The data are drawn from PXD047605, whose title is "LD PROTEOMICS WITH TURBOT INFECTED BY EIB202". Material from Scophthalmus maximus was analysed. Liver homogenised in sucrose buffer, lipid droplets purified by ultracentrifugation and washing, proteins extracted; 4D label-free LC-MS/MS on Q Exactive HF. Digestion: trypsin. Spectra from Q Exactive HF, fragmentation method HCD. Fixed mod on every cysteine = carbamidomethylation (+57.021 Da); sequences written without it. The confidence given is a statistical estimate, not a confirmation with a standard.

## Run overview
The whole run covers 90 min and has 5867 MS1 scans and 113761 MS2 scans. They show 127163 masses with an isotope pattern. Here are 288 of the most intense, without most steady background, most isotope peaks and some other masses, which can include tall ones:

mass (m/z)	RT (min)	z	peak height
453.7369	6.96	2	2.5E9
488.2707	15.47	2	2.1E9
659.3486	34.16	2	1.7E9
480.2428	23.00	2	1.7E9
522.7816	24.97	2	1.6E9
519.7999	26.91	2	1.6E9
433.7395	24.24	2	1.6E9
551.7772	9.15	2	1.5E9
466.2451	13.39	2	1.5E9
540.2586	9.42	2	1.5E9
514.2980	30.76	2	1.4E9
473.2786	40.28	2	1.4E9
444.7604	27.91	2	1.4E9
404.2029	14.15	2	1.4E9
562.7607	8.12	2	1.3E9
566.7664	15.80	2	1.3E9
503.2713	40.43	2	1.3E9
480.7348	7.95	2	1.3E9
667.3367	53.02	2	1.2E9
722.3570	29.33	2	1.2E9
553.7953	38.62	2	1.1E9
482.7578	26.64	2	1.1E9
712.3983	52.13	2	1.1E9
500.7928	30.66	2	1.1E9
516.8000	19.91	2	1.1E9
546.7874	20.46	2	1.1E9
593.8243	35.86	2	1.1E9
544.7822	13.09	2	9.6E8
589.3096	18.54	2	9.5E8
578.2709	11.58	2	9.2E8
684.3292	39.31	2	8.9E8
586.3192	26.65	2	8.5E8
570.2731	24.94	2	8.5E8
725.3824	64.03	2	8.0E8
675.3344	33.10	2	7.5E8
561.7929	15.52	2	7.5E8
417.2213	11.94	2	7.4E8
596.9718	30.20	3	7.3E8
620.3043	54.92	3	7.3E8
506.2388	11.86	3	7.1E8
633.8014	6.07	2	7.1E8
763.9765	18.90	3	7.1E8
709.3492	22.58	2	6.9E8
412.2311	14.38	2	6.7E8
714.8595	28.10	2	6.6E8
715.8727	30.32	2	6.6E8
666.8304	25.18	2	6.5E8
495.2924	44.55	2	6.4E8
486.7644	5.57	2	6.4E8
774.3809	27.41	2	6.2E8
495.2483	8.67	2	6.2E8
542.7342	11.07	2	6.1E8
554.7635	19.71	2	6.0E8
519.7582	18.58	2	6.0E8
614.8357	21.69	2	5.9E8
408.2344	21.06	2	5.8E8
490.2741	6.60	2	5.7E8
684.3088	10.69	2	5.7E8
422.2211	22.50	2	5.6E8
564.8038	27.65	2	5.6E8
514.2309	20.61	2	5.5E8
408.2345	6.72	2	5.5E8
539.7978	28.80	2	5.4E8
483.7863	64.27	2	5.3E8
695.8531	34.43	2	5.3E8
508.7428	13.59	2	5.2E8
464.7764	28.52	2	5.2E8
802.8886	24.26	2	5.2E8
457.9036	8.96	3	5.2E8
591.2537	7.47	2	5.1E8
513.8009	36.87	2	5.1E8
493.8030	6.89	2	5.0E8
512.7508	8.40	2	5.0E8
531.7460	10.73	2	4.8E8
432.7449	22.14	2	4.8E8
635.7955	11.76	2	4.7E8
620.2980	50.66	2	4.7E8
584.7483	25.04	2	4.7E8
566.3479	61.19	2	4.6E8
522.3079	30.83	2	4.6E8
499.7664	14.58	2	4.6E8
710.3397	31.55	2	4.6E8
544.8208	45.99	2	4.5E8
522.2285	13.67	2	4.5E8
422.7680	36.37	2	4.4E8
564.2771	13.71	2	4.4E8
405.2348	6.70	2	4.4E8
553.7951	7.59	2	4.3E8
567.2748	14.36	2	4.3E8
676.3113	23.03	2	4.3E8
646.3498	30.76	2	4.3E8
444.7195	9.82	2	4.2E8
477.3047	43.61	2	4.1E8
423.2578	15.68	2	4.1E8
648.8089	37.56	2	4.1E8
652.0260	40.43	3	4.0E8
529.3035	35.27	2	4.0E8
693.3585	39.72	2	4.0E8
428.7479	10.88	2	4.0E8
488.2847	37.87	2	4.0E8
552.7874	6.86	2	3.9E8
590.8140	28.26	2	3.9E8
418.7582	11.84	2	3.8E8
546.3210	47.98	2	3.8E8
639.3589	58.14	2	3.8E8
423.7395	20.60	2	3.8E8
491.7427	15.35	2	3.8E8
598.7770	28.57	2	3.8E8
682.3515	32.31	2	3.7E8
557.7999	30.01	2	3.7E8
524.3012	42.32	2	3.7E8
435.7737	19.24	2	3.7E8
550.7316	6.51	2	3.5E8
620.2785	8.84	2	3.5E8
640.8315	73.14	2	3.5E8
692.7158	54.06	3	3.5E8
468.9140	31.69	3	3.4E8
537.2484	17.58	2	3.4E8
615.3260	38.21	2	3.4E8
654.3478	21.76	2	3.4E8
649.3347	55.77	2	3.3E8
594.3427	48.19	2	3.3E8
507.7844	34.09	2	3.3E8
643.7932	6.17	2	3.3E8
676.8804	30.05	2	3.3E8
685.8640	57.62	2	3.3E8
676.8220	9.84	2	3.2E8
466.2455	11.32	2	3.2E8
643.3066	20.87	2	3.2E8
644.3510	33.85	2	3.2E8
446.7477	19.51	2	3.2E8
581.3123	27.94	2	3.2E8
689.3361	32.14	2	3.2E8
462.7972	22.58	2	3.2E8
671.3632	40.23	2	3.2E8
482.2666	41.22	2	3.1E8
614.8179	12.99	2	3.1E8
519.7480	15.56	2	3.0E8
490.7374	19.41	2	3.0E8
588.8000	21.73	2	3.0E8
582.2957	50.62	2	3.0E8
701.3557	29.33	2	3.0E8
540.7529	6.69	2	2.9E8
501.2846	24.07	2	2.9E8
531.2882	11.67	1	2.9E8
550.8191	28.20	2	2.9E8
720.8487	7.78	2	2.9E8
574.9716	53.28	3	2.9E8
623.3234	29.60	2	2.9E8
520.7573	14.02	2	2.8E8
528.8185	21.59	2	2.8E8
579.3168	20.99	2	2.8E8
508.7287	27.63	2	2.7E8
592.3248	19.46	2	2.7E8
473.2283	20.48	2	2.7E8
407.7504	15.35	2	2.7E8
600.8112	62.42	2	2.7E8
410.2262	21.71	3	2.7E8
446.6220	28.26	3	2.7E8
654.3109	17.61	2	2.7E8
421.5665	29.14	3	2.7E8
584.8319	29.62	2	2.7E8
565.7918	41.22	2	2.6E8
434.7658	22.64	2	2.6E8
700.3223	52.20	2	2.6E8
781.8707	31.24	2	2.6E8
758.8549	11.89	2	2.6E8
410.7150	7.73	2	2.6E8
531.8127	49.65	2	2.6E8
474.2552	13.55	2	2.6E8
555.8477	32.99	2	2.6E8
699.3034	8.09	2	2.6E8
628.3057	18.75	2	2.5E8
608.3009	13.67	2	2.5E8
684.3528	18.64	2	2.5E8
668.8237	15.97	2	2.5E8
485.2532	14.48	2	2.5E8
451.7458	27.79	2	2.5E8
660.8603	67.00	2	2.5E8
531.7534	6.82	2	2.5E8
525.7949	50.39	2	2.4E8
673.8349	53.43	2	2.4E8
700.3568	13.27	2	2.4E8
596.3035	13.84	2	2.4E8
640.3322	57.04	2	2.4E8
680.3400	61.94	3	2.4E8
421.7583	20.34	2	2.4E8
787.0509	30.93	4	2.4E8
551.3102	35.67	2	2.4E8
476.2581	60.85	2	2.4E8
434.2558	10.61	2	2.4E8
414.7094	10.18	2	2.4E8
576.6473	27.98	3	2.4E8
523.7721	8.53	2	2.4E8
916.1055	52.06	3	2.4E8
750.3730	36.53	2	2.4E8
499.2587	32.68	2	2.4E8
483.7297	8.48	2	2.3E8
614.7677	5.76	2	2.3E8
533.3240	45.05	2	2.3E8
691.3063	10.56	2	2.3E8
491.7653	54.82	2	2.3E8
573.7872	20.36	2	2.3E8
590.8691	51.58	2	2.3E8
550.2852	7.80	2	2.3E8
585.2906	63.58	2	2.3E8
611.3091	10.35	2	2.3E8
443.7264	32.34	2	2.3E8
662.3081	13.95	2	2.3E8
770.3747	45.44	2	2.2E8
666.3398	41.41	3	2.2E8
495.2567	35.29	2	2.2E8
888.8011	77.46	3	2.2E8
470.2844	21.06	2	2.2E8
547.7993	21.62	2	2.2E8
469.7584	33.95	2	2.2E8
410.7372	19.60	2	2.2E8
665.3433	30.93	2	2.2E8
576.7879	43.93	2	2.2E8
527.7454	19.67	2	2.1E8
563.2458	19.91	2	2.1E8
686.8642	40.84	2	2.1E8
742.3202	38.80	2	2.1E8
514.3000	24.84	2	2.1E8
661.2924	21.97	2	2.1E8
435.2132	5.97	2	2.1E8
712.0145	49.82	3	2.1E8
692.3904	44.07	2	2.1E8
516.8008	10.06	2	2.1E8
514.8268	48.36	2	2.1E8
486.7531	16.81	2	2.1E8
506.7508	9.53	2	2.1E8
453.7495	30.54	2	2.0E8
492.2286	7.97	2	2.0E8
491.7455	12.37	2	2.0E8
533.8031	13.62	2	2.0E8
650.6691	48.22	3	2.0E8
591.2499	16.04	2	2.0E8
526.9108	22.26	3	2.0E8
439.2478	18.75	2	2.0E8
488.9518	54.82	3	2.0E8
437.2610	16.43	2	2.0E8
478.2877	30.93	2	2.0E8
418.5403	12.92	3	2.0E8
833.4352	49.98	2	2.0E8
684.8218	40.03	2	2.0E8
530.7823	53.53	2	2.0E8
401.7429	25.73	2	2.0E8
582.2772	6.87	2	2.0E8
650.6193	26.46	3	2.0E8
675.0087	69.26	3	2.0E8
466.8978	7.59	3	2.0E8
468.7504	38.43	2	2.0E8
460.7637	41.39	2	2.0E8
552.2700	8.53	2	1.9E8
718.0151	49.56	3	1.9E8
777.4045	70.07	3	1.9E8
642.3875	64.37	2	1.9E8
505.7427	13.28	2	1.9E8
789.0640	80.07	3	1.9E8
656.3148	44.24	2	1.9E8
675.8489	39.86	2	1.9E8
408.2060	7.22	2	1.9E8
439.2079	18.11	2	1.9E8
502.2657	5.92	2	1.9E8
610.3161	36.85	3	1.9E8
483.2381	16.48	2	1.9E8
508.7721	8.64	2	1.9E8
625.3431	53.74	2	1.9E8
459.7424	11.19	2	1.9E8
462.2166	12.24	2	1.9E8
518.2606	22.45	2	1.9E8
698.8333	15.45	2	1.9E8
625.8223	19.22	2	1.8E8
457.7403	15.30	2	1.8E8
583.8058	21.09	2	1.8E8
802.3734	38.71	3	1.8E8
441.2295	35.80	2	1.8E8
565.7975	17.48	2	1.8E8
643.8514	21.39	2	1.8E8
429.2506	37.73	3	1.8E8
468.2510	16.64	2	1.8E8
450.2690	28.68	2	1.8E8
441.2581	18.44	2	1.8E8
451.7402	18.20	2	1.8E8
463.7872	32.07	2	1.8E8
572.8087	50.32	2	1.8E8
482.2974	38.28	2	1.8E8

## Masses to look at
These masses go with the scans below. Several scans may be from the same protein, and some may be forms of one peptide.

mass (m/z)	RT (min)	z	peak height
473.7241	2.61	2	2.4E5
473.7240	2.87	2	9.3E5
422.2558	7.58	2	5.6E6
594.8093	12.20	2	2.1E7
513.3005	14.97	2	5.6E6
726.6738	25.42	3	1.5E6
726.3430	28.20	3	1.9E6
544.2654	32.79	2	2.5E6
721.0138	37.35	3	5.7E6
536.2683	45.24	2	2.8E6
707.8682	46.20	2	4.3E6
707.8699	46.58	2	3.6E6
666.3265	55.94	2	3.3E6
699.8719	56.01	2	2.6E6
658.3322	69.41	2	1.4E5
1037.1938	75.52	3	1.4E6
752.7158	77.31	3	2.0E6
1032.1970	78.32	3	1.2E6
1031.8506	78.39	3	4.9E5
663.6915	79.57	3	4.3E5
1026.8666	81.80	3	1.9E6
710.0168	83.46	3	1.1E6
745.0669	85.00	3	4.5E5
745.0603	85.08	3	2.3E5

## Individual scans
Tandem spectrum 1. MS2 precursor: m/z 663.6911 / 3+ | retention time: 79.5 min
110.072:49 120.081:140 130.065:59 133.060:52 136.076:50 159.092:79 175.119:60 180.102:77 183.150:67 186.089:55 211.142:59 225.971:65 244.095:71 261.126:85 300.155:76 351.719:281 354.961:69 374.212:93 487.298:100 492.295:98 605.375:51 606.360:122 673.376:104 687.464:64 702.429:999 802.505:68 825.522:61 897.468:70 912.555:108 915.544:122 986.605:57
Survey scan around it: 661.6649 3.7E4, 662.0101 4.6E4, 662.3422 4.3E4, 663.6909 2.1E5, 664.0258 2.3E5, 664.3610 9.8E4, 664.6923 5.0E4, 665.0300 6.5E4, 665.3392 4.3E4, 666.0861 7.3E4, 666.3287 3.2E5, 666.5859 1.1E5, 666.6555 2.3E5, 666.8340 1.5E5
Proposed sequence: IM[Oxidation]LLWSDQANVPLFIGR 99%
Source protein: C1 inhibitor isoform 2 (serping1, A0A2U9BPJ8)
Annotated peaks: 175.119 -> y1, 492.295 -> y4, 605.375 -> y5, 702.429 -> y6, 351.719 -> y6(2+), 915.544 -> y8, 261.126 -> b2, 374.212 -> b3, 487.298 -> b4, 673.376 -> b5, 186.089 -> internal AN, 244.095 -> internal DQ, 120.081 -> immonium F, 159.092 -> immonium W

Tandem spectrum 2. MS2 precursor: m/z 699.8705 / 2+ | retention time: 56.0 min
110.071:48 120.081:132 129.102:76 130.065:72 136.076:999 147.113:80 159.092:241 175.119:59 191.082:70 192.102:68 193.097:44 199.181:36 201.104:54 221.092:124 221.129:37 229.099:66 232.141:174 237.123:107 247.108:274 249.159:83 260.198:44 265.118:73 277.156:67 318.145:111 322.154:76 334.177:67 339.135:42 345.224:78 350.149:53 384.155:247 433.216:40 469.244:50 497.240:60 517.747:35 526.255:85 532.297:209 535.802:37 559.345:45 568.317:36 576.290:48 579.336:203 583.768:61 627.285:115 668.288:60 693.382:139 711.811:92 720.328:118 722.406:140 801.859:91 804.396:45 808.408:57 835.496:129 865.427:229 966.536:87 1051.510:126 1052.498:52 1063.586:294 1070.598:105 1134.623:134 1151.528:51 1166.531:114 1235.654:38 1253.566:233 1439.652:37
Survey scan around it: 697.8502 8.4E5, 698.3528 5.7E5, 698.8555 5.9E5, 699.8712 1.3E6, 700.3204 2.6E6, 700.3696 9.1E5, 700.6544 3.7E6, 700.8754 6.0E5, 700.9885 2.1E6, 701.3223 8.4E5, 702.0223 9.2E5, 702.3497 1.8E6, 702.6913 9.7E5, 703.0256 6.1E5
Proposed sequence: YTAPMIYAVELK 99%
Source protein: C1 inhibitor isoform 2 (serping1, A0A2U9BPJ8)
Annotated peaks: 147.113 -> y1, 260.198 -> y2, 559.345 -> y5, 722.406 -> y6, 835.496 -> y7, 966.536 -> y8, 1063.586 -> y9, 532.297 -> y9(2+), 1134.623 -> y10, 265.118 -> b2, 129.102 -> y1-H2O, 247.108 -> b2-H2O, 318.145 -> b3-H2O, 237.123 -> a2, 334.177 -> internal YAV, 136.076 -> immonium Y
Likely interfering peptide: YGYLYWSDWGDNPHIGR (3+, m/z 700.32): 175.119 -> y1, 221.092 -> b2, 232.141 -> y2, 345.224 -> y3, 384.155 -> b3, 497.240 -> b4, 579.336 -> y5, 693.382 -> y6, 808.408 -> y7, 865.427 -> y8, 1051.510 -> y9, 1166.531 -> y10, 1253.566 -> y11, 1439.652 -> y12

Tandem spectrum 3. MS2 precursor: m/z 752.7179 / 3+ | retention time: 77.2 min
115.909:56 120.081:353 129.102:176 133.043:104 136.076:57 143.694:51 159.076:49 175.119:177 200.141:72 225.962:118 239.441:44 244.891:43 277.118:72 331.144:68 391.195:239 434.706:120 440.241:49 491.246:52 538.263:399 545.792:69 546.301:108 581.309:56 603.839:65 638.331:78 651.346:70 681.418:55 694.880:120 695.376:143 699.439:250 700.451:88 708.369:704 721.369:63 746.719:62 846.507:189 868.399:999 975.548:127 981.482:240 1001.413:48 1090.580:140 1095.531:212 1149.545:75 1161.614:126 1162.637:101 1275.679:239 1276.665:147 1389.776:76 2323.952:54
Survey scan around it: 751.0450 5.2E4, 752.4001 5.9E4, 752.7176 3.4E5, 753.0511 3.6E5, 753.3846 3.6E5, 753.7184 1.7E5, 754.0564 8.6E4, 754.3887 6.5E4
Proposed sequence: KLGLSSLFEDANLCGLFSER 99%
Source protein: C1 inhibitor isoform 2 (serping1, A0A2U9BPJ8)
Annotated peaks: 175.119 -> y1, 391.195 -> y3, 538.263 -> y4, 651.346 -> y5, 708.369 -> y6, 868.399 -> y7, 434.706 -> y7(2+), 981.482 -> y8, 491.246 -> y8(2+), 1095.531 -> y9, 699.439 -> b7, 846.507 -> b8, 975.548 -> b9, 1090.580 -> b10, 545.792 -> b10(2+), 1161.614 -> b11, 581.309 -> b11(2+), 638.331 -> b12(2+), 694.880 -> b13(2+), 1149.545 -> y10-NH3, 746.719 -> p-H2O(3+), 277.118 -> internal FE, 331.144 -> internal LCG, 120.081 -> immonium F, 133.043 -> immonium C(cam), 695.376 -> b13(2+)+i

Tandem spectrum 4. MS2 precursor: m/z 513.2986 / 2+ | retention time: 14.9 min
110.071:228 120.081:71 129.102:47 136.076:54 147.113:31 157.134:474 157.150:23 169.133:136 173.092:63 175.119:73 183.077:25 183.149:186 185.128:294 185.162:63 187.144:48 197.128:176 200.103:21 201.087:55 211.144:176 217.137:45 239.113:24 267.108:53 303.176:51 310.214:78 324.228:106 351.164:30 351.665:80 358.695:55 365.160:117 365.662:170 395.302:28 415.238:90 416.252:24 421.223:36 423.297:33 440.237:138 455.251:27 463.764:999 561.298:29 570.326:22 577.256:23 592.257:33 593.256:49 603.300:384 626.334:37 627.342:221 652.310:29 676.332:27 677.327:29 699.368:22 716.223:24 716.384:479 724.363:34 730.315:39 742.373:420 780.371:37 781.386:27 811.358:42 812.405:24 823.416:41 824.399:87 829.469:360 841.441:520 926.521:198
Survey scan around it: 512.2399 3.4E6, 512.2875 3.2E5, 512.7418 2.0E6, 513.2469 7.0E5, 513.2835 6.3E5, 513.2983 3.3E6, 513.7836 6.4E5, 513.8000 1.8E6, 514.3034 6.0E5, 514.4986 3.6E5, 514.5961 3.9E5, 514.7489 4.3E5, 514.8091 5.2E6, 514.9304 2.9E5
Proposed sequence: VPLLYHQR 99%
Source protein: C1 inhibitor isoform 2 (serping1, A0A2U9BPJ8)
Annotated peaks: 175.119 -> y1, 303.176 -> y2, 440.237 -> y3, 603.300 -> y4, 716.384 -> y5, 358.695 -> y5(2+), 829.469 -> y6, 415.238 -> y6(2+), 926.521 -> y7, 463.764 -> y7(2+), 197.128 -> b2, 310.214 -> b3, 423.297 -> b4, 455.251 -> y7-NH3(2+), 169.133 -> a2, 395.302 -> a4, 183.149 -> internal PL-CO, 211.144 -> internal PL, 324.228 -> internal PLL, 110.071 -> immonium H, 136.076 -> immonium Y

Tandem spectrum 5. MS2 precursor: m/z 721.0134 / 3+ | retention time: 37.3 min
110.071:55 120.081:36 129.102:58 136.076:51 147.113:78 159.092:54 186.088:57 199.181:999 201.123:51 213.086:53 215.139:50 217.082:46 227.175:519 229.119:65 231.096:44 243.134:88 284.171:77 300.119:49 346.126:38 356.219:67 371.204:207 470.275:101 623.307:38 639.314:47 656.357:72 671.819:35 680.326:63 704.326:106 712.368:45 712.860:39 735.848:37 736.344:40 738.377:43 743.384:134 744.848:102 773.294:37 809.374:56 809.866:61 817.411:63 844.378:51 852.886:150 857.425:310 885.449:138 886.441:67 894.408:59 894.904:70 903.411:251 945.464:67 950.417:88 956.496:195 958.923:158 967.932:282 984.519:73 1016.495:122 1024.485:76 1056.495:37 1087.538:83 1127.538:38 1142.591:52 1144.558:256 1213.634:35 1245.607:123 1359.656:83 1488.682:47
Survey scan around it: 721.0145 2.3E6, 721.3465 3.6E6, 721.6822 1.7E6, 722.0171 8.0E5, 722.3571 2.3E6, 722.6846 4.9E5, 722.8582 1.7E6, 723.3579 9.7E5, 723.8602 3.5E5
Proposed sequence: LLETSEENTGMVNSWVSHK 99%
Source protein: C1 inhibitor isoform 2 (serping1, A0A2U9BPJ8)
Annotated peaks: 147.113 -> y1, 284.171 -> y2, 371.204 -> y3, 470.275 -> y4, 656.357 -> y5, 743.384 -> y6, 857.425 -> y7, 956.496 -> y8, 1087.538 -> y9, 1144.558 -> y10, 1245.607 -> y11, 623.307 -> y11(2+), 1359.656 -> y12, 680.326 -> y12(2+), 1488.682 -> y13, 744.848 -> y13(2+), 809.374 -> y14(2+), 852.886 -> y15(2+), 903.411 -> y16(2+), 967.932 -> y17(2+), 1024.485 -> y18(2+), 227.175 -> b2, 356.219 -> b3, 129.102 -> y1-H2O, 1127.538 -> y10-NH3, 671.819 -> y12-NH3(2+), 735.848 -> y13-H2O(2+), 736.344 -> y13-NH3(2+), 844.378 -> y15-NH3(2+), 894.408 -> y16-H2O(2+), 894.904 -> y16-NH3(2+), 958.923 -> y17-H2O(2+), 1056.495 -> b10-H2O, 199.181 -> a2, 213.086 -> internal ET-H2O, 215.139 -> internal LE-CO, 217.082 -> internal SE, 231.096 -> internal ET, 243.134 -> internal LE, 346.126 -> internal SEE, 110.071 -> immonium H, 159.092 -> immonium W

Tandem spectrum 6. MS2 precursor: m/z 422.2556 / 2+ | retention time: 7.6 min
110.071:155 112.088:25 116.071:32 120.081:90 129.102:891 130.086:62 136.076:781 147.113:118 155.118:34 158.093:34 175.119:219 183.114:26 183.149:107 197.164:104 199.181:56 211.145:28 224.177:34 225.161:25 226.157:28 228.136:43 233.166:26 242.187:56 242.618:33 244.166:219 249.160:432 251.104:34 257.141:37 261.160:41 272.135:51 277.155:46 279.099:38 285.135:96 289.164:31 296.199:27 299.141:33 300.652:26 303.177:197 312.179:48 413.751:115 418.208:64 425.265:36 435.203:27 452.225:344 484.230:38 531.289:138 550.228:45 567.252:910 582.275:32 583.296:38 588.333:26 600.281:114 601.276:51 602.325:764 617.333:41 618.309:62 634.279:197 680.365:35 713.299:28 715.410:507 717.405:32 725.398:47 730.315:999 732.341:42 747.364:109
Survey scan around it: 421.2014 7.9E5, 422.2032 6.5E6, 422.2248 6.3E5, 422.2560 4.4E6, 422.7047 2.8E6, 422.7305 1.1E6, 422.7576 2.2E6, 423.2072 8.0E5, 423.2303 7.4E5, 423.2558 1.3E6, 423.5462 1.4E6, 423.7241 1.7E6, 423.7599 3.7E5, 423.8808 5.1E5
Proposed sequence: KLALDGAR 99%
Source protein: C1 inhibitor isoform 2 (serping1, A0A2U9BPJ8)
Annotated peaks: 175.119 -> y1, 303.177 -> y3, 418.208 -> y4, 531.289 -> y5, 602.325 -> y6, 715.410 -> y7, 242.187 -> b2, 158.093 -> y1-NH3, 257.141 -> y5-H2O(2+), 224.177 -> b2-H2O, 225.161 -> b2-NH3, 296.199 -> b3-NH3, 112.088 -> immonium R-NH3

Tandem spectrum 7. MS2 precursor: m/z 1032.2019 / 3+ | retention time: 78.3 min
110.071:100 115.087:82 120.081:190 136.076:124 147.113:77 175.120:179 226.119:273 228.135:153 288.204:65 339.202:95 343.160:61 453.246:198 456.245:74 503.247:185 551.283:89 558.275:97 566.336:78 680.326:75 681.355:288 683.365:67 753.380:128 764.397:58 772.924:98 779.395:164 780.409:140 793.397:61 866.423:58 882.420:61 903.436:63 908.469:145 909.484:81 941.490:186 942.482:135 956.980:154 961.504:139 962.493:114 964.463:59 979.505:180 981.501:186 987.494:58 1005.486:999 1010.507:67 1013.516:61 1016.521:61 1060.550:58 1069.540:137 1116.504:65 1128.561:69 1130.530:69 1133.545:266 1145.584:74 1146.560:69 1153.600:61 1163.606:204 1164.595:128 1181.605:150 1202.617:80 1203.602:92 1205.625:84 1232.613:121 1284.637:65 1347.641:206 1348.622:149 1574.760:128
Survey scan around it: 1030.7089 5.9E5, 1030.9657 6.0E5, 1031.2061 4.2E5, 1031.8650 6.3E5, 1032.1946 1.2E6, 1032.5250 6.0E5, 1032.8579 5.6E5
Proposed sequence: TTPPENIEVSLPQINLDVQPDMNM[Oxidation]LIR picked at isotope +1 45%; TTPPENIEVSLPQINLDVQPDM[Oxidation]NMLIR picked at isotope +1 45%
Same sequence; the site is what is uncertain.
Source protein: C1 inhibitor isoform 2 (serping1, A0A2U9BPJ8)
Annotated peaks for the leading candidate: 175.120 -> y1, 288.204 -> y2, 793.397 -> y6, 1005.486 -> y8, 503.247 -> y8(2+), 1133.545 -> y9, 1232.613 -> y10, 1347.641 -> y11, 1574.760 -> y13, 908.469 -> y15(2+), 956.980 -> y16(2+), 1013.516 -> y17(2+), 753.380 -> b7, 882.420 -> b8, 981.501 -> b9, 1181.605 -> b11, 941.490 -> y8-CH4SO, 1069.540 -> y9-CH4SO, 1116.504 -> y9-NH3, 558.275 -> y9-H2O(2+), 964.463 -> b9-NH3, 1163.606 -> b11-H2O, 1164.595 -> b11-NH3, 226.119 -> internal PQ, 228.135 -> internal NI, 339.202 -> internal LPQ, 343.160 -> internal NLD, 453.246 -> internal PQIN, 456.245 -> internal NIEV, 551.283 -> internal PPENI, 680.326 -> internal PPENIE, 681.355 -> internal PQINLD

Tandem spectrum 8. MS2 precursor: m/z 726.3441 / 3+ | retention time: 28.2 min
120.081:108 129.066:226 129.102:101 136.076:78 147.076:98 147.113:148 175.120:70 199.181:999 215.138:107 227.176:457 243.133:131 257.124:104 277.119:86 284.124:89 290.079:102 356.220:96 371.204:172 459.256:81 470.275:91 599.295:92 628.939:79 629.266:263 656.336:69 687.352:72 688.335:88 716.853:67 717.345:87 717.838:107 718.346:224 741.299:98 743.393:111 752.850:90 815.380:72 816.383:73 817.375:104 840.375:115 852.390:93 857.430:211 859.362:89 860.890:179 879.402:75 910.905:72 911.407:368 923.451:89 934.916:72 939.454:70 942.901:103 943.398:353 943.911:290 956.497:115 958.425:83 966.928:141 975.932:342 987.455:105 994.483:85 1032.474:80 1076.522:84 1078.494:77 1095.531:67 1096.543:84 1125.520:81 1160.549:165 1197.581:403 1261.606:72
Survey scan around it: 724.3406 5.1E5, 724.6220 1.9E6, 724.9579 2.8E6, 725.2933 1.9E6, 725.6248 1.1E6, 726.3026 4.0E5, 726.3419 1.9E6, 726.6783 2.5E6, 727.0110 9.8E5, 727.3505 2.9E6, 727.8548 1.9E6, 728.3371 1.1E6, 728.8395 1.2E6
Compared with scan 5, the neutral mass is about 15.99 Da heavier. Recurring here: that scan's b2, b3, y1, y3, y4, y6, y7 and y8. Shifted by that mass, divided by the ion's charge: scan 5's y10 to 1160.549, y11 to 1261.606, y12(2+) to 688.335, y13(2+) to 752.850, y14(2+) to 817.375.
Proposed sequence: LLETSEENTGM[Oxidation]VNSWVSHK 99%
Source protein: C1 inhibitor isoform 2 (serping1, A0A2U9BPJ8)
Annotated peaks: 147.113 -> y1, 371.204 -> y3, 470.275 -> y4, 743.393 -> y6, 857.430 -> y7, 956.497 -> y8, 1160.549 -> y10, 1261.606 -> y11, 688.335 -> y12(2+), 752.850 -> y13(2+), 817.375 -> y14(2+), 860.890 -> y15(2+), 911.407 -> y16(2+), 975.932 -> y17(2+), 1032.474 -> y18(2+), 227.176 -> b2, 356.220 -> b3, 129.102 -> y1-H2O, 966.928 -> y17-H2O(2+), 199.181 -> a2
Likely interfering peptide: ELLTAAETYPNTK (2+, m/z 725.88): 243.133 -> b2, 459.256 -> y4, 923.451 -> y8, 994.483 -> y9, 1095.531 -> y10

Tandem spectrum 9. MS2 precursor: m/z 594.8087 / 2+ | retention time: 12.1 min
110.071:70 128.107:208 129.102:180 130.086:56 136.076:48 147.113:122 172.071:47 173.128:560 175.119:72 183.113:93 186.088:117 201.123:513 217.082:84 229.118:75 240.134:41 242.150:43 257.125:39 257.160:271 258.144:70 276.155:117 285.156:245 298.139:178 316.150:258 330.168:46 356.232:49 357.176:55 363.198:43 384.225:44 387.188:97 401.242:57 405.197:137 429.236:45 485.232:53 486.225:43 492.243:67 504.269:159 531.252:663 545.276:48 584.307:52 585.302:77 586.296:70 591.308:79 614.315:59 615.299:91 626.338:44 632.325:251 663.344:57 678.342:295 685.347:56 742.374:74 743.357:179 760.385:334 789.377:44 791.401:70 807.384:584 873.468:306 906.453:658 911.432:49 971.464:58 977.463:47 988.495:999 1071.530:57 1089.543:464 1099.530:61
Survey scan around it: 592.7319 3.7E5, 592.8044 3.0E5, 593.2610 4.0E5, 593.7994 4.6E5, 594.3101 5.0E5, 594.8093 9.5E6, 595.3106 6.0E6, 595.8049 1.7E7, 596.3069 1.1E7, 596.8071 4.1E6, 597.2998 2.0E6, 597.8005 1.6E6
Proposed sequence: VTDLQQVEEK 99%
Source protein: C1 inhibitor isoform 2 (serping1, A0A2U9BPJ8)
Annotated peaks: 147.113 -> y1, 276.155 -> y2, 405.197 -> y3, 504.269 -> y4, 632.325 -> y5, 760.385 -> y6, 873.468 -> y7, 988.495 -> y8, 1089.543 -> y9, 545.276 -> y9(2+), 201.123 -> b2, 316.150 -> b3, 429.236 -> b4, 685.347 -> b6, 129.102 -> y1-H2O, 130.086 -> y1-NH3, 258.144 -> y2-H2O, 387.188 -> y3-H2O, 614.315 -> y5-H2O, 615.299 -> y5-NH3, 742.374 -> y6-H2O, 743.357 -> y6-NH3, 971.464 -> y8-NH3, 1071.530 -> y9-H2O, 183.113 -> b2-H2O, 298.139 -> b3-H2O, 173.128 -> a2, 401.242 -> a4, 586.296 -> p-NH3(2+), 217.082 -> internal TD, 229.118 -> internal DL, 242.150 -> internal LQ, 257.125 -> internal QQ, 330.168 -> internal TDL, 357.176 -> internal DLQ, 485.232 -> internal DLQQ

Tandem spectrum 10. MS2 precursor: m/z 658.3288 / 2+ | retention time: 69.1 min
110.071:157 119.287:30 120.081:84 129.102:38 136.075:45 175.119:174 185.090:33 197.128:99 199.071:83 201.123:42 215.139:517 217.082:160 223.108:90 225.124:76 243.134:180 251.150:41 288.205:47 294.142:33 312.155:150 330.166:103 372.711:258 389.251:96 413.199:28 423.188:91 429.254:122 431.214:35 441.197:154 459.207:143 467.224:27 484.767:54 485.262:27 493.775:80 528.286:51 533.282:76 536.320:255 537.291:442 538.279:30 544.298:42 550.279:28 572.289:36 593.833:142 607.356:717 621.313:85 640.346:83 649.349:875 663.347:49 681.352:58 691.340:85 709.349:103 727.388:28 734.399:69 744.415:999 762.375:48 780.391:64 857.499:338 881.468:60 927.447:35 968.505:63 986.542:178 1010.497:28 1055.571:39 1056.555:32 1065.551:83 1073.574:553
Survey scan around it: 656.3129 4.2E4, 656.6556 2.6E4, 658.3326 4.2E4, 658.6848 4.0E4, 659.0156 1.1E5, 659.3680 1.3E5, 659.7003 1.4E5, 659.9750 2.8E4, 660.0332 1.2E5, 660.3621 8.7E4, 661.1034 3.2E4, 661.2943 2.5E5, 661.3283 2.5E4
Proposed sequence: SYPSFLAMRPF 85%; none of these 15%
Source protein: C1 inhibitor isoform 2 (serping1, A0A2U9BPJ8)
Annotated peaks: 550.279 -> y4, 621.313 -> y5, 734.399 -> y6, 881.468 -> y7, 968.505 -> y8, 1065.551 -> y9, 533.282 -> y9(2+), 223.108 -> a2, 120.081 -> immonium F, 136.075 -> immonium Y

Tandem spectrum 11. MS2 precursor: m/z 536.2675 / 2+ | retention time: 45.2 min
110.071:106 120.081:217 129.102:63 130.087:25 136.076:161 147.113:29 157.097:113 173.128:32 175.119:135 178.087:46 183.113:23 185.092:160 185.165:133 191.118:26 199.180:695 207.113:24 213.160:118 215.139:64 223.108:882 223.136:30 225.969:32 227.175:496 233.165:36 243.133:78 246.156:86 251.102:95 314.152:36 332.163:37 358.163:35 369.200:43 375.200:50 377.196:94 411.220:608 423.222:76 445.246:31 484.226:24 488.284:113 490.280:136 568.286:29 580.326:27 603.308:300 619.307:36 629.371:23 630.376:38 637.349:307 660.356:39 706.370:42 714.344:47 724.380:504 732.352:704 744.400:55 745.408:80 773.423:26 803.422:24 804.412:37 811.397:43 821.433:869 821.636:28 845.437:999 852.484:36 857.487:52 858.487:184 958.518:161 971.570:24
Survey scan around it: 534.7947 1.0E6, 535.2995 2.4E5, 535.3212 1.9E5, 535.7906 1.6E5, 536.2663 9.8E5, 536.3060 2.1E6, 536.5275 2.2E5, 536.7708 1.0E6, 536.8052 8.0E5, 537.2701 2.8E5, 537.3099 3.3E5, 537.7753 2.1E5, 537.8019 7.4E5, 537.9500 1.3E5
Against scan 10, this peptide measures about 244.12 Da lighter. Shifted by that mass: scan 10's y5 to 377.196 (y3 here), y6 to 490.280 (y4 here), y7 to 637.349 (y5 here), y8 to 724.380 (y6 here), y9 to 821.433 (y7 here).
Proposed sequence: SYPSFLAMR 98%
Source protein: C1 inhibitor isoform 2 (serping1, A0A2U9BPJ8)
Annotated peaks: 175.119 -> y1, 377.196 -> y3, 490.280 -> y4, 637.349 -> y5, 724.380 -> y6, 821.433 -> y7, 411.220 -> y7(2+), 251.102 -> b2, 706.370 -> y6-H2O, 803.422 -> y7-H2O, 804.412 -> y7-NH3, 223.108 -> a2, 157.097 -> internal PS-CO, 185.092 -> internal PS, 314.152 -> internal PSF-H2O, 332.163 -> internal PSF, 445.246 -> internal PSFL, 120.081 -> immonium F, 136.076 -> immonium Y

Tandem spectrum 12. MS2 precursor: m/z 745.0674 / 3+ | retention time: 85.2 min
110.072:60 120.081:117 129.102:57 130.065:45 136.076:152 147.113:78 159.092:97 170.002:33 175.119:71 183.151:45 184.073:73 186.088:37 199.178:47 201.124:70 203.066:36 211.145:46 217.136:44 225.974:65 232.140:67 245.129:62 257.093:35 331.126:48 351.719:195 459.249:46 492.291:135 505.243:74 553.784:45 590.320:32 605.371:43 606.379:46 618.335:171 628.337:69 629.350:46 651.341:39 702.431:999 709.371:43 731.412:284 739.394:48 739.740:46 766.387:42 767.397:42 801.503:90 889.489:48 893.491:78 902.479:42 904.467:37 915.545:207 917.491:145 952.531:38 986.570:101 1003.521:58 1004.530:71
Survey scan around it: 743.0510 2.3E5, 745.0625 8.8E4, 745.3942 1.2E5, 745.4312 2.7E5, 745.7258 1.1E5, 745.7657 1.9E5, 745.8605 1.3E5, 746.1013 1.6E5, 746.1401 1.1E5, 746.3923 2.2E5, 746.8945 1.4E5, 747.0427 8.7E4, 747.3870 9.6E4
Relative to scan 1, the neutral mass is about 244.13 Da heavier. The peaks in common include that scan's y1, y4, y5, y6, y6(2+) and y8. Shifted by that mass: scan 1's b2 to 505.243 (b4 here), b3 to 618.335 (b5 here), b4 to 731.412 (b6 here), b5 to 917.491 (b7 here).
Proposed sequence: PFIM[Oxidation]LLWSDQANVPLFIGR 99%
Source protein: C1 inhibitor isoform 2 (serping1, A0A2U9BPJ8)
Annotated peaks: 175.119 -> y1, 232.140 -> y2, 492.291 -> y4, 605.371 -> y5, 702.431 -> y6, 351.719 -> y6(2+), 801.503 -> y7, 915.545 -> y8, 986.570 -> y9, 245.129 -> b2, 505.243 -> b4, 618.335 -> b5, 731.412 -> b6, 917.491 -> b7, 1004.530 -> b8, 217.136 -> a2, 739.394 -> p-NH3(3+), 183.151 -> internal PL-CO, 186.088 -> internal AN, 203.066 -> internal SD, 211.145 -> internal PL, 331.126 -> internal SDQ, 120.081 -> immonium F, 159.092 -> immonium W

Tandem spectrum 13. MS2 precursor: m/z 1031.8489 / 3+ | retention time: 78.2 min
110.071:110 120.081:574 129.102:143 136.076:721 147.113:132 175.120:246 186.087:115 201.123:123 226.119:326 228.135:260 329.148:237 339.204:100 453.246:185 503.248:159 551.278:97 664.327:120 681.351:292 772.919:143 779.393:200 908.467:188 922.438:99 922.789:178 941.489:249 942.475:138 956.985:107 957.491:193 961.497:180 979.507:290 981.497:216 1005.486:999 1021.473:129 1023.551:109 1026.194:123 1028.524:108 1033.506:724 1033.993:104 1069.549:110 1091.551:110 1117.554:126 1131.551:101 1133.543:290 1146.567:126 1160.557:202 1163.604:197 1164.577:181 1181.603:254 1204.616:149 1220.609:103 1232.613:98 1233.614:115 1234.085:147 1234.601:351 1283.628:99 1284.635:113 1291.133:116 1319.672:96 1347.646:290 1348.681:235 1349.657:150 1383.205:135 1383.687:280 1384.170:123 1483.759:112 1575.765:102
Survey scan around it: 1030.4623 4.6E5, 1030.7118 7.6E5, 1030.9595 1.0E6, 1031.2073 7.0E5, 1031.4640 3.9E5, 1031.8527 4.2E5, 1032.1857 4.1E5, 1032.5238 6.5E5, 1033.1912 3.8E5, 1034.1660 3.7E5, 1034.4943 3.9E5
Proposed sequence: TTPPENIEVSLPQINLDVQPDM[Oxidation]NMLIR 45%; TTPPENIEVSLPQINLDVQPDMNM[Oxidation]LIR 40%
Same sequence; the site is what is uncertain.
Source protein: C1 inhibitor isoform 2 (serping1, A0A2U9BPJ8)
Annotated peaks for the leading candidate: 175.120 -> y1, 1005.486 -> y8, 503.248 -> y8(2+), 1133.543 -> y9, 1232.613 -> y10, 1347.646 -> y11, 908.467 -> y15(2+), 956.985 -> y16(2+), 981.497 -> b9, 1181.603 -> b11, 941.489 -> y8-CH4SO, 1069.549 -> y9-CH4SO, 1163.604 -> b11-H2O, 1164.577 -> b11-NH3, 1026.194 -> p-NH3(3+), 339.204 -> internal LPQ, 453.246 -> internal PQIN, 957.491 -> y16(2+)+i, 1233.614 -> y10+i

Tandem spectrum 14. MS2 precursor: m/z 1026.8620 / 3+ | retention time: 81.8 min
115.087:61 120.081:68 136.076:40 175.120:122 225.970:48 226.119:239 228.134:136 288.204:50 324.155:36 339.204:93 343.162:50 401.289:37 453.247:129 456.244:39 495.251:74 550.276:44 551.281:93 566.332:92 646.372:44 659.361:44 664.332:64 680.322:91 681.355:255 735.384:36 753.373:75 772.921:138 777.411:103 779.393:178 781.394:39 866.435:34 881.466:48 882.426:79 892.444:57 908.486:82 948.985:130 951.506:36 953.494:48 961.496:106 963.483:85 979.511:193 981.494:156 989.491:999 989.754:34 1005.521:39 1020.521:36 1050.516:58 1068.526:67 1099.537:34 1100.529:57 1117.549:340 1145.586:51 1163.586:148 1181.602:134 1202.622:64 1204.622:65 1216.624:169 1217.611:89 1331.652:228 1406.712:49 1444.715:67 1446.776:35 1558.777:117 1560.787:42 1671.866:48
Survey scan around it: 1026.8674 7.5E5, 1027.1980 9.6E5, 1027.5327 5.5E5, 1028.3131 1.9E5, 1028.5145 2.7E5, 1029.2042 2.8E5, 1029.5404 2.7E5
Proposed sequence: TTPPENIEVSLPQINLDVQPDMNMLIR picked at isotope +1 99%
Source protein: C1 inhibitor isoform 2 (serping1, A0A2U9BPJ8)
Annotated peaks: 175.120 -> y1, 288.204 -> y2, 401.289 -> y3, 646.372 -> y5, 777.411 -> y6, 892.444 -> y7, 989.491 -> y8, 495.251 -> y8(2+), 1117.549 -> y9, 1216.624 -> y10, 1331.652 -> y11, 1444.715 -> y12, 1558.777 -> y13, 1671.866 -> y14, 948.985 -> y16(2+), 1005.521 -> y17(2+), 753.373 -> b7, 882.426 -> b8, 981.494 -> b9, 1068.526 -> b10, 1181.602 -> b11, 1406.712 -> b13, 1099.537 -> y9-H2O, 1100.529 -> y9-NH3, 550.276 -> y9-H2O(2+), 963.483 -> b9-H2O, 1050.516 -> b10-H2O, 1163.586 -> b11-H2O, 953.494 -> a9, 1020.521 -> p-H2O(3+), 226.119 -> internal PQ, 228.134 -> internal NI, 324.155 -> internal PPE, 339.204 -> internal LPQ, 343.162 -> internal NLD, 453.247 -> internal PQIN, 456.244 -> internal NIEV, 551.281 -> internal PPENI, 566.332 -> internal PQINL, 681.355 -> internal PQINLD

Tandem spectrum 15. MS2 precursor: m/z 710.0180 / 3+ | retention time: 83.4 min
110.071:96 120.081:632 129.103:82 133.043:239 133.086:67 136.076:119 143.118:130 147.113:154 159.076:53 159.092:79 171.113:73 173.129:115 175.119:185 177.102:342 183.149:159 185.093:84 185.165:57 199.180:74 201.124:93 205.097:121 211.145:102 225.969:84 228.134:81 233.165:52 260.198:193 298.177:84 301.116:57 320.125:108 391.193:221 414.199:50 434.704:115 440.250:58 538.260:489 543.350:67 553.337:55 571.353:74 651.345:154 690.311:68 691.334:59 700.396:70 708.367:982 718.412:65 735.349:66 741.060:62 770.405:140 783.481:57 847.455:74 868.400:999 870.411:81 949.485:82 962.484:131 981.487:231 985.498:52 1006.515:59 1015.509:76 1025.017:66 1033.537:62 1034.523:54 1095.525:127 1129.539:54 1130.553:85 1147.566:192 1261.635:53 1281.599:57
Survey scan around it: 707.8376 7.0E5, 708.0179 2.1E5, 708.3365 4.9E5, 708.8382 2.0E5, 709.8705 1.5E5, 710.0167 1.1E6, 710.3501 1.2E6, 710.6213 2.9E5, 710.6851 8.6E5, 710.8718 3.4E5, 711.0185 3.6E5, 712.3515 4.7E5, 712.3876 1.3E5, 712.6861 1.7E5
Against scan 3, the neutral mass is about 128.10 Da lighter. Shared peaks include that scan's y3, y4, y5, y6, y7, y7(2+), y8 and y9. Moved by the same mass: that scan's b8 to 718.412 (b7 here), b9 to 847.455 (b8 here), b10 to 962.484 (b9 here).
Proposed sequence: LGLSSLFEDANLCGLFSER 99%
Source protein: C1 inhibitor isoform 2 (serping1, A0A2U9BPJ8)
Annotated peaks: 175.119 -> y1, 391.193 -> y3, 538.260 -> y4, 651.345 -> y5, 708.367 -> y6, 868.400 -> y7, 434.704 -> y7(2+), 981.487 -> y8, 1095.525 -> y9, 1281.599 -> y11, 171.113 -> b2, 718.412 -> b7, 847.455 -> b8, 962.484 -> b9, 1147.566 -> b11, 691.334 -> y6-NH3, 870.411 -> y15-H2O(2+), 440.250 -> b5-H2O, 553.337 -> b6-H2O, 700.396 -> b7-H2O, 1015.509 -> b10-H2O, 1129.539 -> b11-H2O, 143.118 -> a2, 173.129 -> internal LS-CO, 201.124 -> internal LS, 228.134 -> internal NL, 301.116 -> internal DAN, 414.199 -> internal DANL, 120.081 -> immonium F, 133.043 -> immonium C(cam)

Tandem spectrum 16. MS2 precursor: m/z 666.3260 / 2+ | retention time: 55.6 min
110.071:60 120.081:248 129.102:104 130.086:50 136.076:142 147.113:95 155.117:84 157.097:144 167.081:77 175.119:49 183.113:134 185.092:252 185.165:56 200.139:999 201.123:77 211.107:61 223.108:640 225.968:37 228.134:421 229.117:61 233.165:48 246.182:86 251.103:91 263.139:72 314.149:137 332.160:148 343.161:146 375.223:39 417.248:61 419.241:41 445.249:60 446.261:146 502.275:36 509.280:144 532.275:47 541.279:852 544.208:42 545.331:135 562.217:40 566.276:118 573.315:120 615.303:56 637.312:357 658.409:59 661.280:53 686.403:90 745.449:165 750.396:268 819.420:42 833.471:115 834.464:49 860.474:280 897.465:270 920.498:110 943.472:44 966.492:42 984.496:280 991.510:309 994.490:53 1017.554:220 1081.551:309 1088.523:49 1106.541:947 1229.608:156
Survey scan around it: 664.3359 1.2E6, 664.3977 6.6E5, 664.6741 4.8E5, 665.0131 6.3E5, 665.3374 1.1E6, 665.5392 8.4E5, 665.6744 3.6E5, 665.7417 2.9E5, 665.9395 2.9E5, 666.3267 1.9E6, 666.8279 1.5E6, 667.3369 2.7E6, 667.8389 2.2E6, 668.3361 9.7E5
Compared with scan 10, this peptide measures about 15.99 Da heavier. Shifted by that mass: that scan's y4 to 566.276, y5 to 637.312, y6 to 750.396, y7 to 897.465, y8 to 984.496.
Proposed sequence: SYPSFLAM[Oxidation]RPF 99%
Source protein: C1 inhibitor isoform 2 (serping1, A0A2U9BPJ8)
Annotated peaks: 263.139 -> y2, 419.241 -> y3, 566.276 -> y4, 637.312 -> y5, 750.396 -> y6, 897.465 -> y7, 984.496 -> y8, 1081.551 -> y9, 541.279 -> y9(2+), 251.103 -> b2, 502.275 -> y4-CH4SO, 573.315 -> y5-CH4SO, 686.403 -> y6-CH4SO, 833.471 -> y7-CH4SO, 920.498 -> y8-CH4SO, 966.492 -> y8-H2O, 1017.554 -> y9-CH4SO, 509.280 -> y9-CH4SO(2+), 532.275 -> y9-H2O(2+), 223.108 -> a2, 314.149 -> internal PSF-H2O, 332.160 -> internal PSF, 120.081 -> immonium F, 136.076 -> immonium Y

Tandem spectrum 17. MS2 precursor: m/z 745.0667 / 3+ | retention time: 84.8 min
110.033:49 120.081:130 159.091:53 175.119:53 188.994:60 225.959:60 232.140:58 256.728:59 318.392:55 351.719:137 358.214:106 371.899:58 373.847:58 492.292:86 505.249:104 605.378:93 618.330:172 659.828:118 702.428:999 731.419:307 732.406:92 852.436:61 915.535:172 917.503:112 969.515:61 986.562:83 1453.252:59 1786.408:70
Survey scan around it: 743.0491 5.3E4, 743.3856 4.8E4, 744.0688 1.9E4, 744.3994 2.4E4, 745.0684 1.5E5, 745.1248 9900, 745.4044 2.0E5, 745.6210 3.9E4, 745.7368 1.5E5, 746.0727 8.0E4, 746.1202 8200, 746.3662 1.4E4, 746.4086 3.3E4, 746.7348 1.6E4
Same precursor as scan 12 and at about the same time. Recurring here: scan 12's y1, y2, y4, y5, y6, y6(2+), y8 and y9.
Proposed sequence: PFIM[Oxidation]LLWSDQANVPLFIGR 98%
Source protein: C1 inhibitor isoform 2 (serping1, A0A2U9BPJ8)
Annotated peaks: 175.119 -> y1, 232.140 -> y2, 492.292 -> y4, 605.378 -> y5, 702.428 -> y6, 351.719 -> y6(2+), 915.535 -> y8, 986.562 -> y9, 358.214 -> b3, 505.249 -> b4, 618.330 -> b5, 731.419 -> b6, 917.503 -> b7, 120.081 -> immonium F, 159.091 -> immonium W

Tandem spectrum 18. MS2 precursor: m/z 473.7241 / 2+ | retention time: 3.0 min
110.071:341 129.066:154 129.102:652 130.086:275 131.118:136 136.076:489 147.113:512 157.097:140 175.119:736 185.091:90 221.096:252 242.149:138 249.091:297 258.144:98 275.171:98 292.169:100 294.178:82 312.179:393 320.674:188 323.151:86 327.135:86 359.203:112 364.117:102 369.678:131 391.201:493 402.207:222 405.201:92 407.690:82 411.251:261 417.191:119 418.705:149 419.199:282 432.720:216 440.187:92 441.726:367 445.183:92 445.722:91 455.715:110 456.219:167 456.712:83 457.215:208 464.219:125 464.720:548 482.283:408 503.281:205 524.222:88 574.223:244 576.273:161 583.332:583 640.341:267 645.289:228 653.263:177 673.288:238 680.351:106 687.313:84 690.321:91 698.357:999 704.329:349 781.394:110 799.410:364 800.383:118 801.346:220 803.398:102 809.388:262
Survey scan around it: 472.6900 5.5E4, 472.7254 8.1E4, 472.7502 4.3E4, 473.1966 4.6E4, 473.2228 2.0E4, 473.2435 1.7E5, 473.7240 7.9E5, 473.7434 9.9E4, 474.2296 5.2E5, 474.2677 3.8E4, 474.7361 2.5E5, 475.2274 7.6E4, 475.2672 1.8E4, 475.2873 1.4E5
Proposed sequence: M[Oxidation]TDTAVHR 99%
Source protein: C1 inhibitor isoform 2 (serping1, A0A2U9BPJ8)
Annotated peaks: 175.119 -> y1, 312.179 -> y2, 411.251 -> y3, 482.283 -> y4, 583.332 -> y5, 292.169 -> y5(2+), 698.357 -> y6, 799.410 -> y7, 249.091 -> b2, 364.117 -> b3, 680.351 -> y6-H2O, 781.394 -> y7-H2O, 391.201 -> y7-H2O(2+), 185.091 -> b2-CH4SO, 221.096 -> a2, 441.726 -> p-CH4SO(2+), 464.720 -> p-H2O(2+), 110.071 -> immonium H
Likely interfering peptide: GSYHEVQK (2+, m/z 474.23): 147.113 -> y1, 275.171 -> y2, 445.183 -> b4, 503.281 -> y4, 574.223 -> b5, 640.341 -> y5

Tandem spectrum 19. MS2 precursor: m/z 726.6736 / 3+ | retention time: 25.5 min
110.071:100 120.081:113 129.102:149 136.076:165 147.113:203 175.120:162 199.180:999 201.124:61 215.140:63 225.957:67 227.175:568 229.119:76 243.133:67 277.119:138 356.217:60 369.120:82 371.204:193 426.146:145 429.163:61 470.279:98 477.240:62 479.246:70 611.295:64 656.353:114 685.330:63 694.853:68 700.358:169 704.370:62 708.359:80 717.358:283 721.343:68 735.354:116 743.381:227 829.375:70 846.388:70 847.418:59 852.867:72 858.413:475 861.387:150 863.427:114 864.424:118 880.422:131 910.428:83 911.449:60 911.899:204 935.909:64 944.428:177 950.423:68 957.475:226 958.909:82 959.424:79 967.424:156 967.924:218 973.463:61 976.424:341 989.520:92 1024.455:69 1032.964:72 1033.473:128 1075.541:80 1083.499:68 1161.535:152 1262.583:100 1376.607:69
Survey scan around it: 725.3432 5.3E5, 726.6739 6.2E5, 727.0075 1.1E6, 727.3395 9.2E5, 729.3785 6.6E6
Relative to scan 8, this peptide measures about 0.99 Da heavier. Recurring here: that scan's b2, b3, y1, y3, y4 and y6. Shifted by that mass, divided by the ion's charge: scan 8's y7 to 858.413, y8 to 957.475, y10 to 1161.535, y11 to 1262.583, y15(2+) to 861.387.
Proposed sequence: LLETSEENTGM[Oxidation]VN[Deamidated]SWVSHK 99%
Source protein: C1 inhibitor isoform 2 (serping1, A0A2U9BPJ8)
Annotated peaks: 147.113 -> y1, 371.204 -> y3, 470.279 -> y4, 656.353 -> y5, 743.381 -> y6, 858.413 -> y7, 957.475 -> y8, 479.246 -> y8(2+), 1161.535 -> y10, 1262.583 -> y11, 1376.607 -> y12, 861.387 -> y15(2+), 911.899 -> y16(2+), 976.424 -> y17(2+), 1032.964 -> y18(2+), 227.175 -> b2, 356.217 -> b3, 129.102 -> y1-H2O, 829.375 -> y15-CH4SO(2+), 852.867 -> y15-NH3(2+), 944.428 -> y17-CH4SO(2+), 967.424 -> y17-H2O(2+), 967.924 -> y17-NH3(2+), 1024.455 -> y18-NH3(2+), 199.180 -> a2, 215.140 -> internal LE-CO, 243.133 -> internal LE, 110.071 -> immonium H, 1033.473 -> y18(2+)+i

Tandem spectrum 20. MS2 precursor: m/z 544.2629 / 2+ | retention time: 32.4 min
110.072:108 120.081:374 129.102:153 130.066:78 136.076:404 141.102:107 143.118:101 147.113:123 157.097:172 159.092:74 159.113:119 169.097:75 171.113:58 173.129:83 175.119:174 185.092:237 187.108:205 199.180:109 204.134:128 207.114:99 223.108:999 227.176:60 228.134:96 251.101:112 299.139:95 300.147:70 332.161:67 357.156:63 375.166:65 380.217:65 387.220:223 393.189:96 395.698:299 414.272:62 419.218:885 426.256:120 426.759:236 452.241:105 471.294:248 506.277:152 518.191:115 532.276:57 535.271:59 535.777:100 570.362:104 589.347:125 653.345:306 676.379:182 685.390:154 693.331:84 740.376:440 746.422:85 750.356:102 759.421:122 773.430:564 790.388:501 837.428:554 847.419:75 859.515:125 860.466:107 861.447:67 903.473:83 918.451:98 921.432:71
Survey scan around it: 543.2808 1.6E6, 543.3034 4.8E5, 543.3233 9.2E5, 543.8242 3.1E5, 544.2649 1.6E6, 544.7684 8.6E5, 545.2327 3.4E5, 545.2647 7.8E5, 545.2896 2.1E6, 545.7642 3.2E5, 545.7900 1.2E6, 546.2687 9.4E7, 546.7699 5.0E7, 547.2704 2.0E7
Compared with scan 11, the neutral mass is about 15.99 Da heavier. The peaks in common include scan 11's b2 and y1. Shifted by that mass: that scan's y3 to 393.189, y4 to 506.277, y5 to 653.345, y6 to 740.376, y7 to 837.428.
Proposed sequence: SYPSFLAM[Oxidation]R 99%
Source protein: C1 inhibitor isoform 2 (serping1, A0A2U9BPJ8)
Annotated peaks: 175.119 -> y1, 393.189 -> y3, 506.277 -> y4, 653.345 -> y5, 740.376 -> y6, 837.428 -> y7, 419.218 -> y7(2+), 251.101 -> b2, 589.347 -> y5-CH4SO, 676.379 -> y6-CH4SO, 773.430 -> y7-CH4SO, 387.220 -> y7-CH4SO(2+), 223.108 -> a2, 157.097 -> internal PS-CO, 185.092 -> internal PS, 332.161 -> internal PSF, 120.081 -> immonium F, 136.076 -> immonium Y

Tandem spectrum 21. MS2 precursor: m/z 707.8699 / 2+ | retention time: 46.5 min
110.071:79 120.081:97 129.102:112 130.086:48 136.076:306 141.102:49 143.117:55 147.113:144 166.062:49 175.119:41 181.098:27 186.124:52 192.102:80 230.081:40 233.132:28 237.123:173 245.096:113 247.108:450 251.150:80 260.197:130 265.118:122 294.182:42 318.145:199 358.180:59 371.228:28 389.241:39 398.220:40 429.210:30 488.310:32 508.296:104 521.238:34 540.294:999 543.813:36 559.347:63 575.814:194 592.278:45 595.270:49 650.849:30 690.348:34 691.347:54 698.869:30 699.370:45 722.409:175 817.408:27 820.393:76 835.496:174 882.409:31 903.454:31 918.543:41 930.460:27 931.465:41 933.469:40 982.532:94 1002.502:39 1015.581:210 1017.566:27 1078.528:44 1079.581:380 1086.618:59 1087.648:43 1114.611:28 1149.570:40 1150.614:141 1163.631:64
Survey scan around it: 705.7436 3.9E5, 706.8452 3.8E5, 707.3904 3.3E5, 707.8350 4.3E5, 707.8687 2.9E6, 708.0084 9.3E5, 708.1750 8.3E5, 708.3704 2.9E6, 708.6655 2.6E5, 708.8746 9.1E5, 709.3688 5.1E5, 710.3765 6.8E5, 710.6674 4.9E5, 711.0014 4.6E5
Compared with scan 2, the neutral mass is about 16.00 Da heavier. Recurring here: scan 2's b2, y1, y2, y5, y6 and y7. Moved by the same mass, divided by the ion's charge: scan 2's y8 to 982.532, y9 to 1079.581, y9(2+) to 540.294, y10 to 1150.614.
Proposed sequence: YTAPM[Oxidation]IYAVELK 99%
Source protein: C1 inhibitor isoform 2 (serping1, A0A2U9BPJ8)
Annotated peaks: 147.113 -> y1, 260.197 -> y2, 389.241 -> y3, 488.310 -> y4, 559.347 -> y5, 722.409 -> y6, 835.496 -> y7, 982.532 -> y8, 1079.581 -> y9, 540.294 -> y9(2+), 1150.614 -> y10, 575.814 -> y10(2+), 265.118 -> b2, 129.102 -> y1-H2O, 130.086 -> y1-NH3, 371.228 -> y3-H2O, 1015.581 -> y9-CH4SO, 508.296 -> y9-CH4SO(2+), 1086.618 -> y10-CH4SO, 543.813 -> y10-CH4SO(2+), 247.108 -> b2-H2O, 318.145 -> b3-H2O, 237.123 -> a2, 698.869 -> p-H2O(2+), 245.096 -> internal PM[Oxidation], 358.180 -> internal PM[Oxidation]I, 592.278 -> internal PM[Oxidation]IYA, 691.347 -> internal PM[Oxidation]IYAV, 136.076 -> immonium Y, 699.370 -> p-H2O(2+)+i

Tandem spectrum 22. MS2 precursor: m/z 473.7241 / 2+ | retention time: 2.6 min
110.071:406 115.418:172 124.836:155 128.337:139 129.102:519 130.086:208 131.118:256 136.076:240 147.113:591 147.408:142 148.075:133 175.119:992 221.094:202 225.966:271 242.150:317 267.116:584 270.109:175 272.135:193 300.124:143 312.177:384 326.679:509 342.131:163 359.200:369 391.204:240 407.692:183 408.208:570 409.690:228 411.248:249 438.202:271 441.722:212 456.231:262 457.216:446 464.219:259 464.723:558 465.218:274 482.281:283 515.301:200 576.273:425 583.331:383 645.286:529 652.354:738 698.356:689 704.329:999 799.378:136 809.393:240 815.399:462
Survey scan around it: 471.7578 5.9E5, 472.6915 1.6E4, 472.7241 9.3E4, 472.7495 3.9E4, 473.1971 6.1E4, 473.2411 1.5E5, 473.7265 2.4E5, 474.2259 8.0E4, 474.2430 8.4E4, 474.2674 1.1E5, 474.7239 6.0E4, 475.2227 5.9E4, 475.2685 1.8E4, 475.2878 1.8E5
Same precursor as scan 18 and at about the same time. The peaks in common include that scan's y1, y2, y3, y4, y5 and y6.
Proposed sequence: M[Oxidation]TDTAVHR 99%
Source protein: C1 inhibitor isoform 2 (serping1, A0A2U9BPJ8)
Annotated peaks: 175.119 -> y1, 312.177 -> y2, 411.248 -> y3, 482.281 -> y4, 583.331 -> y5, 698.356 -> y6, 391.204 -> y7-H2O(2+), 221.094 -> a2, 441.722 -> p-CH4SO(2+), 464.723 -> p-H2O(2+), 110.071 -> immonium H

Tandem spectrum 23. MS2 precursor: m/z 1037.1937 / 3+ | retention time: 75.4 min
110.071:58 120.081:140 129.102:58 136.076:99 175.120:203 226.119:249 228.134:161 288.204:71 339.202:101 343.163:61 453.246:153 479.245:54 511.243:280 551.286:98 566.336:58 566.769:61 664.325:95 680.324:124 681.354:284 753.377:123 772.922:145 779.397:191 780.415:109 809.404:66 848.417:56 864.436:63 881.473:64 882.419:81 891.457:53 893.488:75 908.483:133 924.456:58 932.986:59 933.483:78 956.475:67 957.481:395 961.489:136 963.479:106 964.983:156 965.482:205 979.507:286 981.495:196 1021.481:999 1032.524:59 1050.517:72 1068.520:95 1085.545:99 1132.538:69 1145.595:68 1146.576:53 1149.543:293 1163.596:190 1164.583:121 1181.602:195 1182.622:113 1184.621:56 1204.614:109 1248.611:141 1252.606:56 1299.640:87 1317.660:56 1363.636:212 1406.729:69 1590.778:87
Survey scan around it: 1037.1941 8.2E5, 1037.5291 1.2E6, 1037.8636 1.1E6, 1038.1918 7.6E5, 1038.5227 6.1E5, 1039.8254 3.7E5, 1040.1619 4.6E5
Proposed sequence: TTPPENIEVSLPQINLDVQPDM[Oxidation]NM[Oxidation]LIR 99%
Source protein: C1 inhibitor isoform 2 (serping1, A0A2U9BPJ8)
Annotated peaks: 175.120 -> y1, 288.204 -> y2, 809.404 -> y6, 1021.481 -> y8, 511.243 -> y8(2+), 1149.543 -> y9, 1248.611 -> y10, 1363.636 -> y11, 1590.778 -> y13, 964.983 -> y16(2+), 753.377 -> b7, 882.419 -> b8, 981.495 -> b9, 1068.520 -> b10, 1181.602 -> b11, 1406.729 -> b13, 957.481 -> y8-CH4SO, 479.245 -> y8-CH4SO(2+), 1085.545 -> y9-CH4SO, 566.769 -> y9-NH3(2+), 1299.640 -> y11-CH4SO, 932.986 -> y16-CH4SO(2+), 956.475 -> y16-NH3(2+), 963.479 -> b9-H2O, 1050.517 -> b10-H2O, 1163.596 -> b11-H2O, 1164.583 -> b11-NH3, 226.119 -> internal PQ, 228.134 -> internal NI, 339.202 -> internal LPQ, 343.163 -> internal NLD, 453.246 -> internal PQIN, 551.286 -> internal PPENI, 680.324 -> internal PPENIE, 681.354 -> internal PQINLD, 933.483 -> y16-CH4SO(2+)+i, 965.482 -> y16(2+)+i

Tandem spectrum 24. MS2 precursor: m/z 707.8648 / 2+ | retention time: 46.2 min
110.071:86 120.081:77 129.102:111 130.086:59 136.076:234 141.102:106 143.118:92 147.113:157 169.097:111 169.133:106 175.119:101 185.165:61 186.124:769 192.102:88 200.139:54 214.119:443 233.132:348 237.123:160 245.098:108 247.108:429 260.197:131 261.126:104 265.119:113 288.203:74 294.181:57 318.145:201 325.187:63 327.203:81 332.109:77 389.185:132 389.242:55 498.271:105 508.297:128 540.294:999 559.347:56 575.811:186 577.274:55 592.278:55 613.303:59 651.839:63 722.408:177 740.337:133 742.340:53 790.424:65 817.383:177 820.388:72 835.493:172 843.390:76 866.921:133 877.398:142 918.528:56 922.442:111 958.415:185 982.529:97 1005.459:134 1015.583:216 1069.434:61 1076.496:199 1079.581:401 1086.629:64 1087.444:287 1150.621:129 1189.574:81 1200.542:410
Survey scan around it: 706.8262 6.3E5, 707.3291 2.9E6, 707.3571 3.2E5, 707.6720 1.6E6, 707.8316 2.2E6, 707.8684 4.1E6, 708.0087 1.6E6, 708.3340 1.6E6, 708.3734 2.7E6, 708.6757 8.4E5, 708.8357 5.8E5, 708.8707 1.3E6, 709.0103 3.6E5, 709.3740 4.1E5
The same precursor as scan 21 and at about the same time. Shared peaks include that scan's y5, y6, y7, y8, y9, y9(2+), y10 and y10(2+).
Proposed sequence: YTAPM[Oxidation]IYAVELK 99%
Source protein: C1 inhibitor isoform 2 (serping1, A0A2U9BPJ8)
Annotated peaks: 147.113 -> y1, 260.197 -> y2, 389.242 -> y3, 559.347 -> y5, 722.408 -> y6, 835.493 -> y7, 982.529 -> y8, 1079.581 -> y9, 540.294 -> y9(2+), 1150.621 -> y10, 575.811 -> y10(2+), 265.119 -> b2, 129.102 -> y1-H2O, 130.086 -> y1-NH3, 918.528 -> y8-CH4SO, 1015.583 -> y9-CH4SO, 508.297 -> y9-CH4SO(2+), 247.108 -> b2-H2O, 318.145 -> b3-H2O, 237.123 -> a2, 592.278 -> internal PM[Oxidation]IYA, 136.076 -> immonium Y
Likely interfering peptide: M[Oxidation]LQVSEDLLAQHYCELR (3+, m/z 707.67): 175.119 -> y1, 261.126 -> b2, 288.203 -> y2, 389.185 -> b3, 577.274 -> y4, 740.337 -> y5, 877.398 -> y6, 1005.459 -> y7, 1076.496 -> y8, 1189.574 -> y9

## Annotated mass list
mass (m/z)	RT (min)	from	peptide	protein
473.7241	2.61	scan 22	M[Oxidation]TDTAVHR	serping1
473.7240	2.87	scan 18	M[Oxidation]TDTAVHR	serping1
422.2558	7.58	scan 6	KLALDGAR	serping1
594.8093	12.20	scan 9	VTDLQQVEEK	serping1
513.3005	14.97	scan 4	VPLLYHQR	serping1
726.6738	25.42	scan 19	LLETSEENTGM[Oxidation]VN[Deamidated]SWVSHK	serping1
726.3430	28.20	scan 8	LLETSEENTGM[Oxidation]VNSWVSHK	serping1
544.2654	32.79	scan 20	SYPSFLAM[Oxidation]R	serping1
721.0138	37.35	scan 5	LLETSEENTGMVNSWVSHK	serping1
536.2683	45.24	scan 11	SYPSFLAMR	serping1
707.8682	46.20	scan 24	YTAPM[Oxidation]IYAVELK	serping1
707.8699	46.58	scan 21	YTAPM[Oxidation]IYAVELK	serping1
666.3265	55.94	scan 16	SYPSFLAM[Oxidation]RPF	serping1
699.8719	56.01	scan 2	YTAPMIYAVELK	serping1
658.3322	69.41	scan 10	SYPSFLAMRPF	serping1
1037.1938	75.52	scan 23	TTPPENIEVSLPQINLDVQPDM[Oxidation]NM[Oxidation]LIR	serping1
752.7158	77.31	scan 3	KLGLSSLFEDANLCGLFSER	serping1
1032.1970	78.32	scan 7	TTPPENIEVSLPQINLDVQPDMNM[Oxidation]LIR picked at isotope +1 (site uncertain)	serping1
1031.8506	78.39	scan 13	TTPPENIEVSLPQINLDVQPDM[Oxidation]NMLIR (site uncertain)	serping1
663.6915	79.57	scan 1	IM[Oxidation]LLWSDQANVPLFIGR	serping1
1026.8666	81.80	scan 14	TTPPENIEVSLPQINLDVQPDMNMLIR picked at isotope +1	serping1
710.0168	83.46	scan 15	LGLSSLFEDANLCGLFSER	serping1
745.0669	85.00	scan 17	PFIM[Oxidation]LLWSDQANVPLFIGR	serping1
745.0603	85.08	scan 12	PFIM[Oxidation]LLWSDQANVPLFIGR	serping1

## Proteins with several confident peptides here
- Scans 1, 2, 3, 4, 5, 6, 7, 8, 9, 10, 11, 12, 13, 14, 15, 16, 17, 18, 19, 20, 21, 22, 23 and 24: 13 peptides of C1 inhibitor isoform 2 (serping1, A0A2U9BPJ8). These scans cover residues 349-367, 420-439, 463-480, 487-541 and 566-593 of its 597 residues.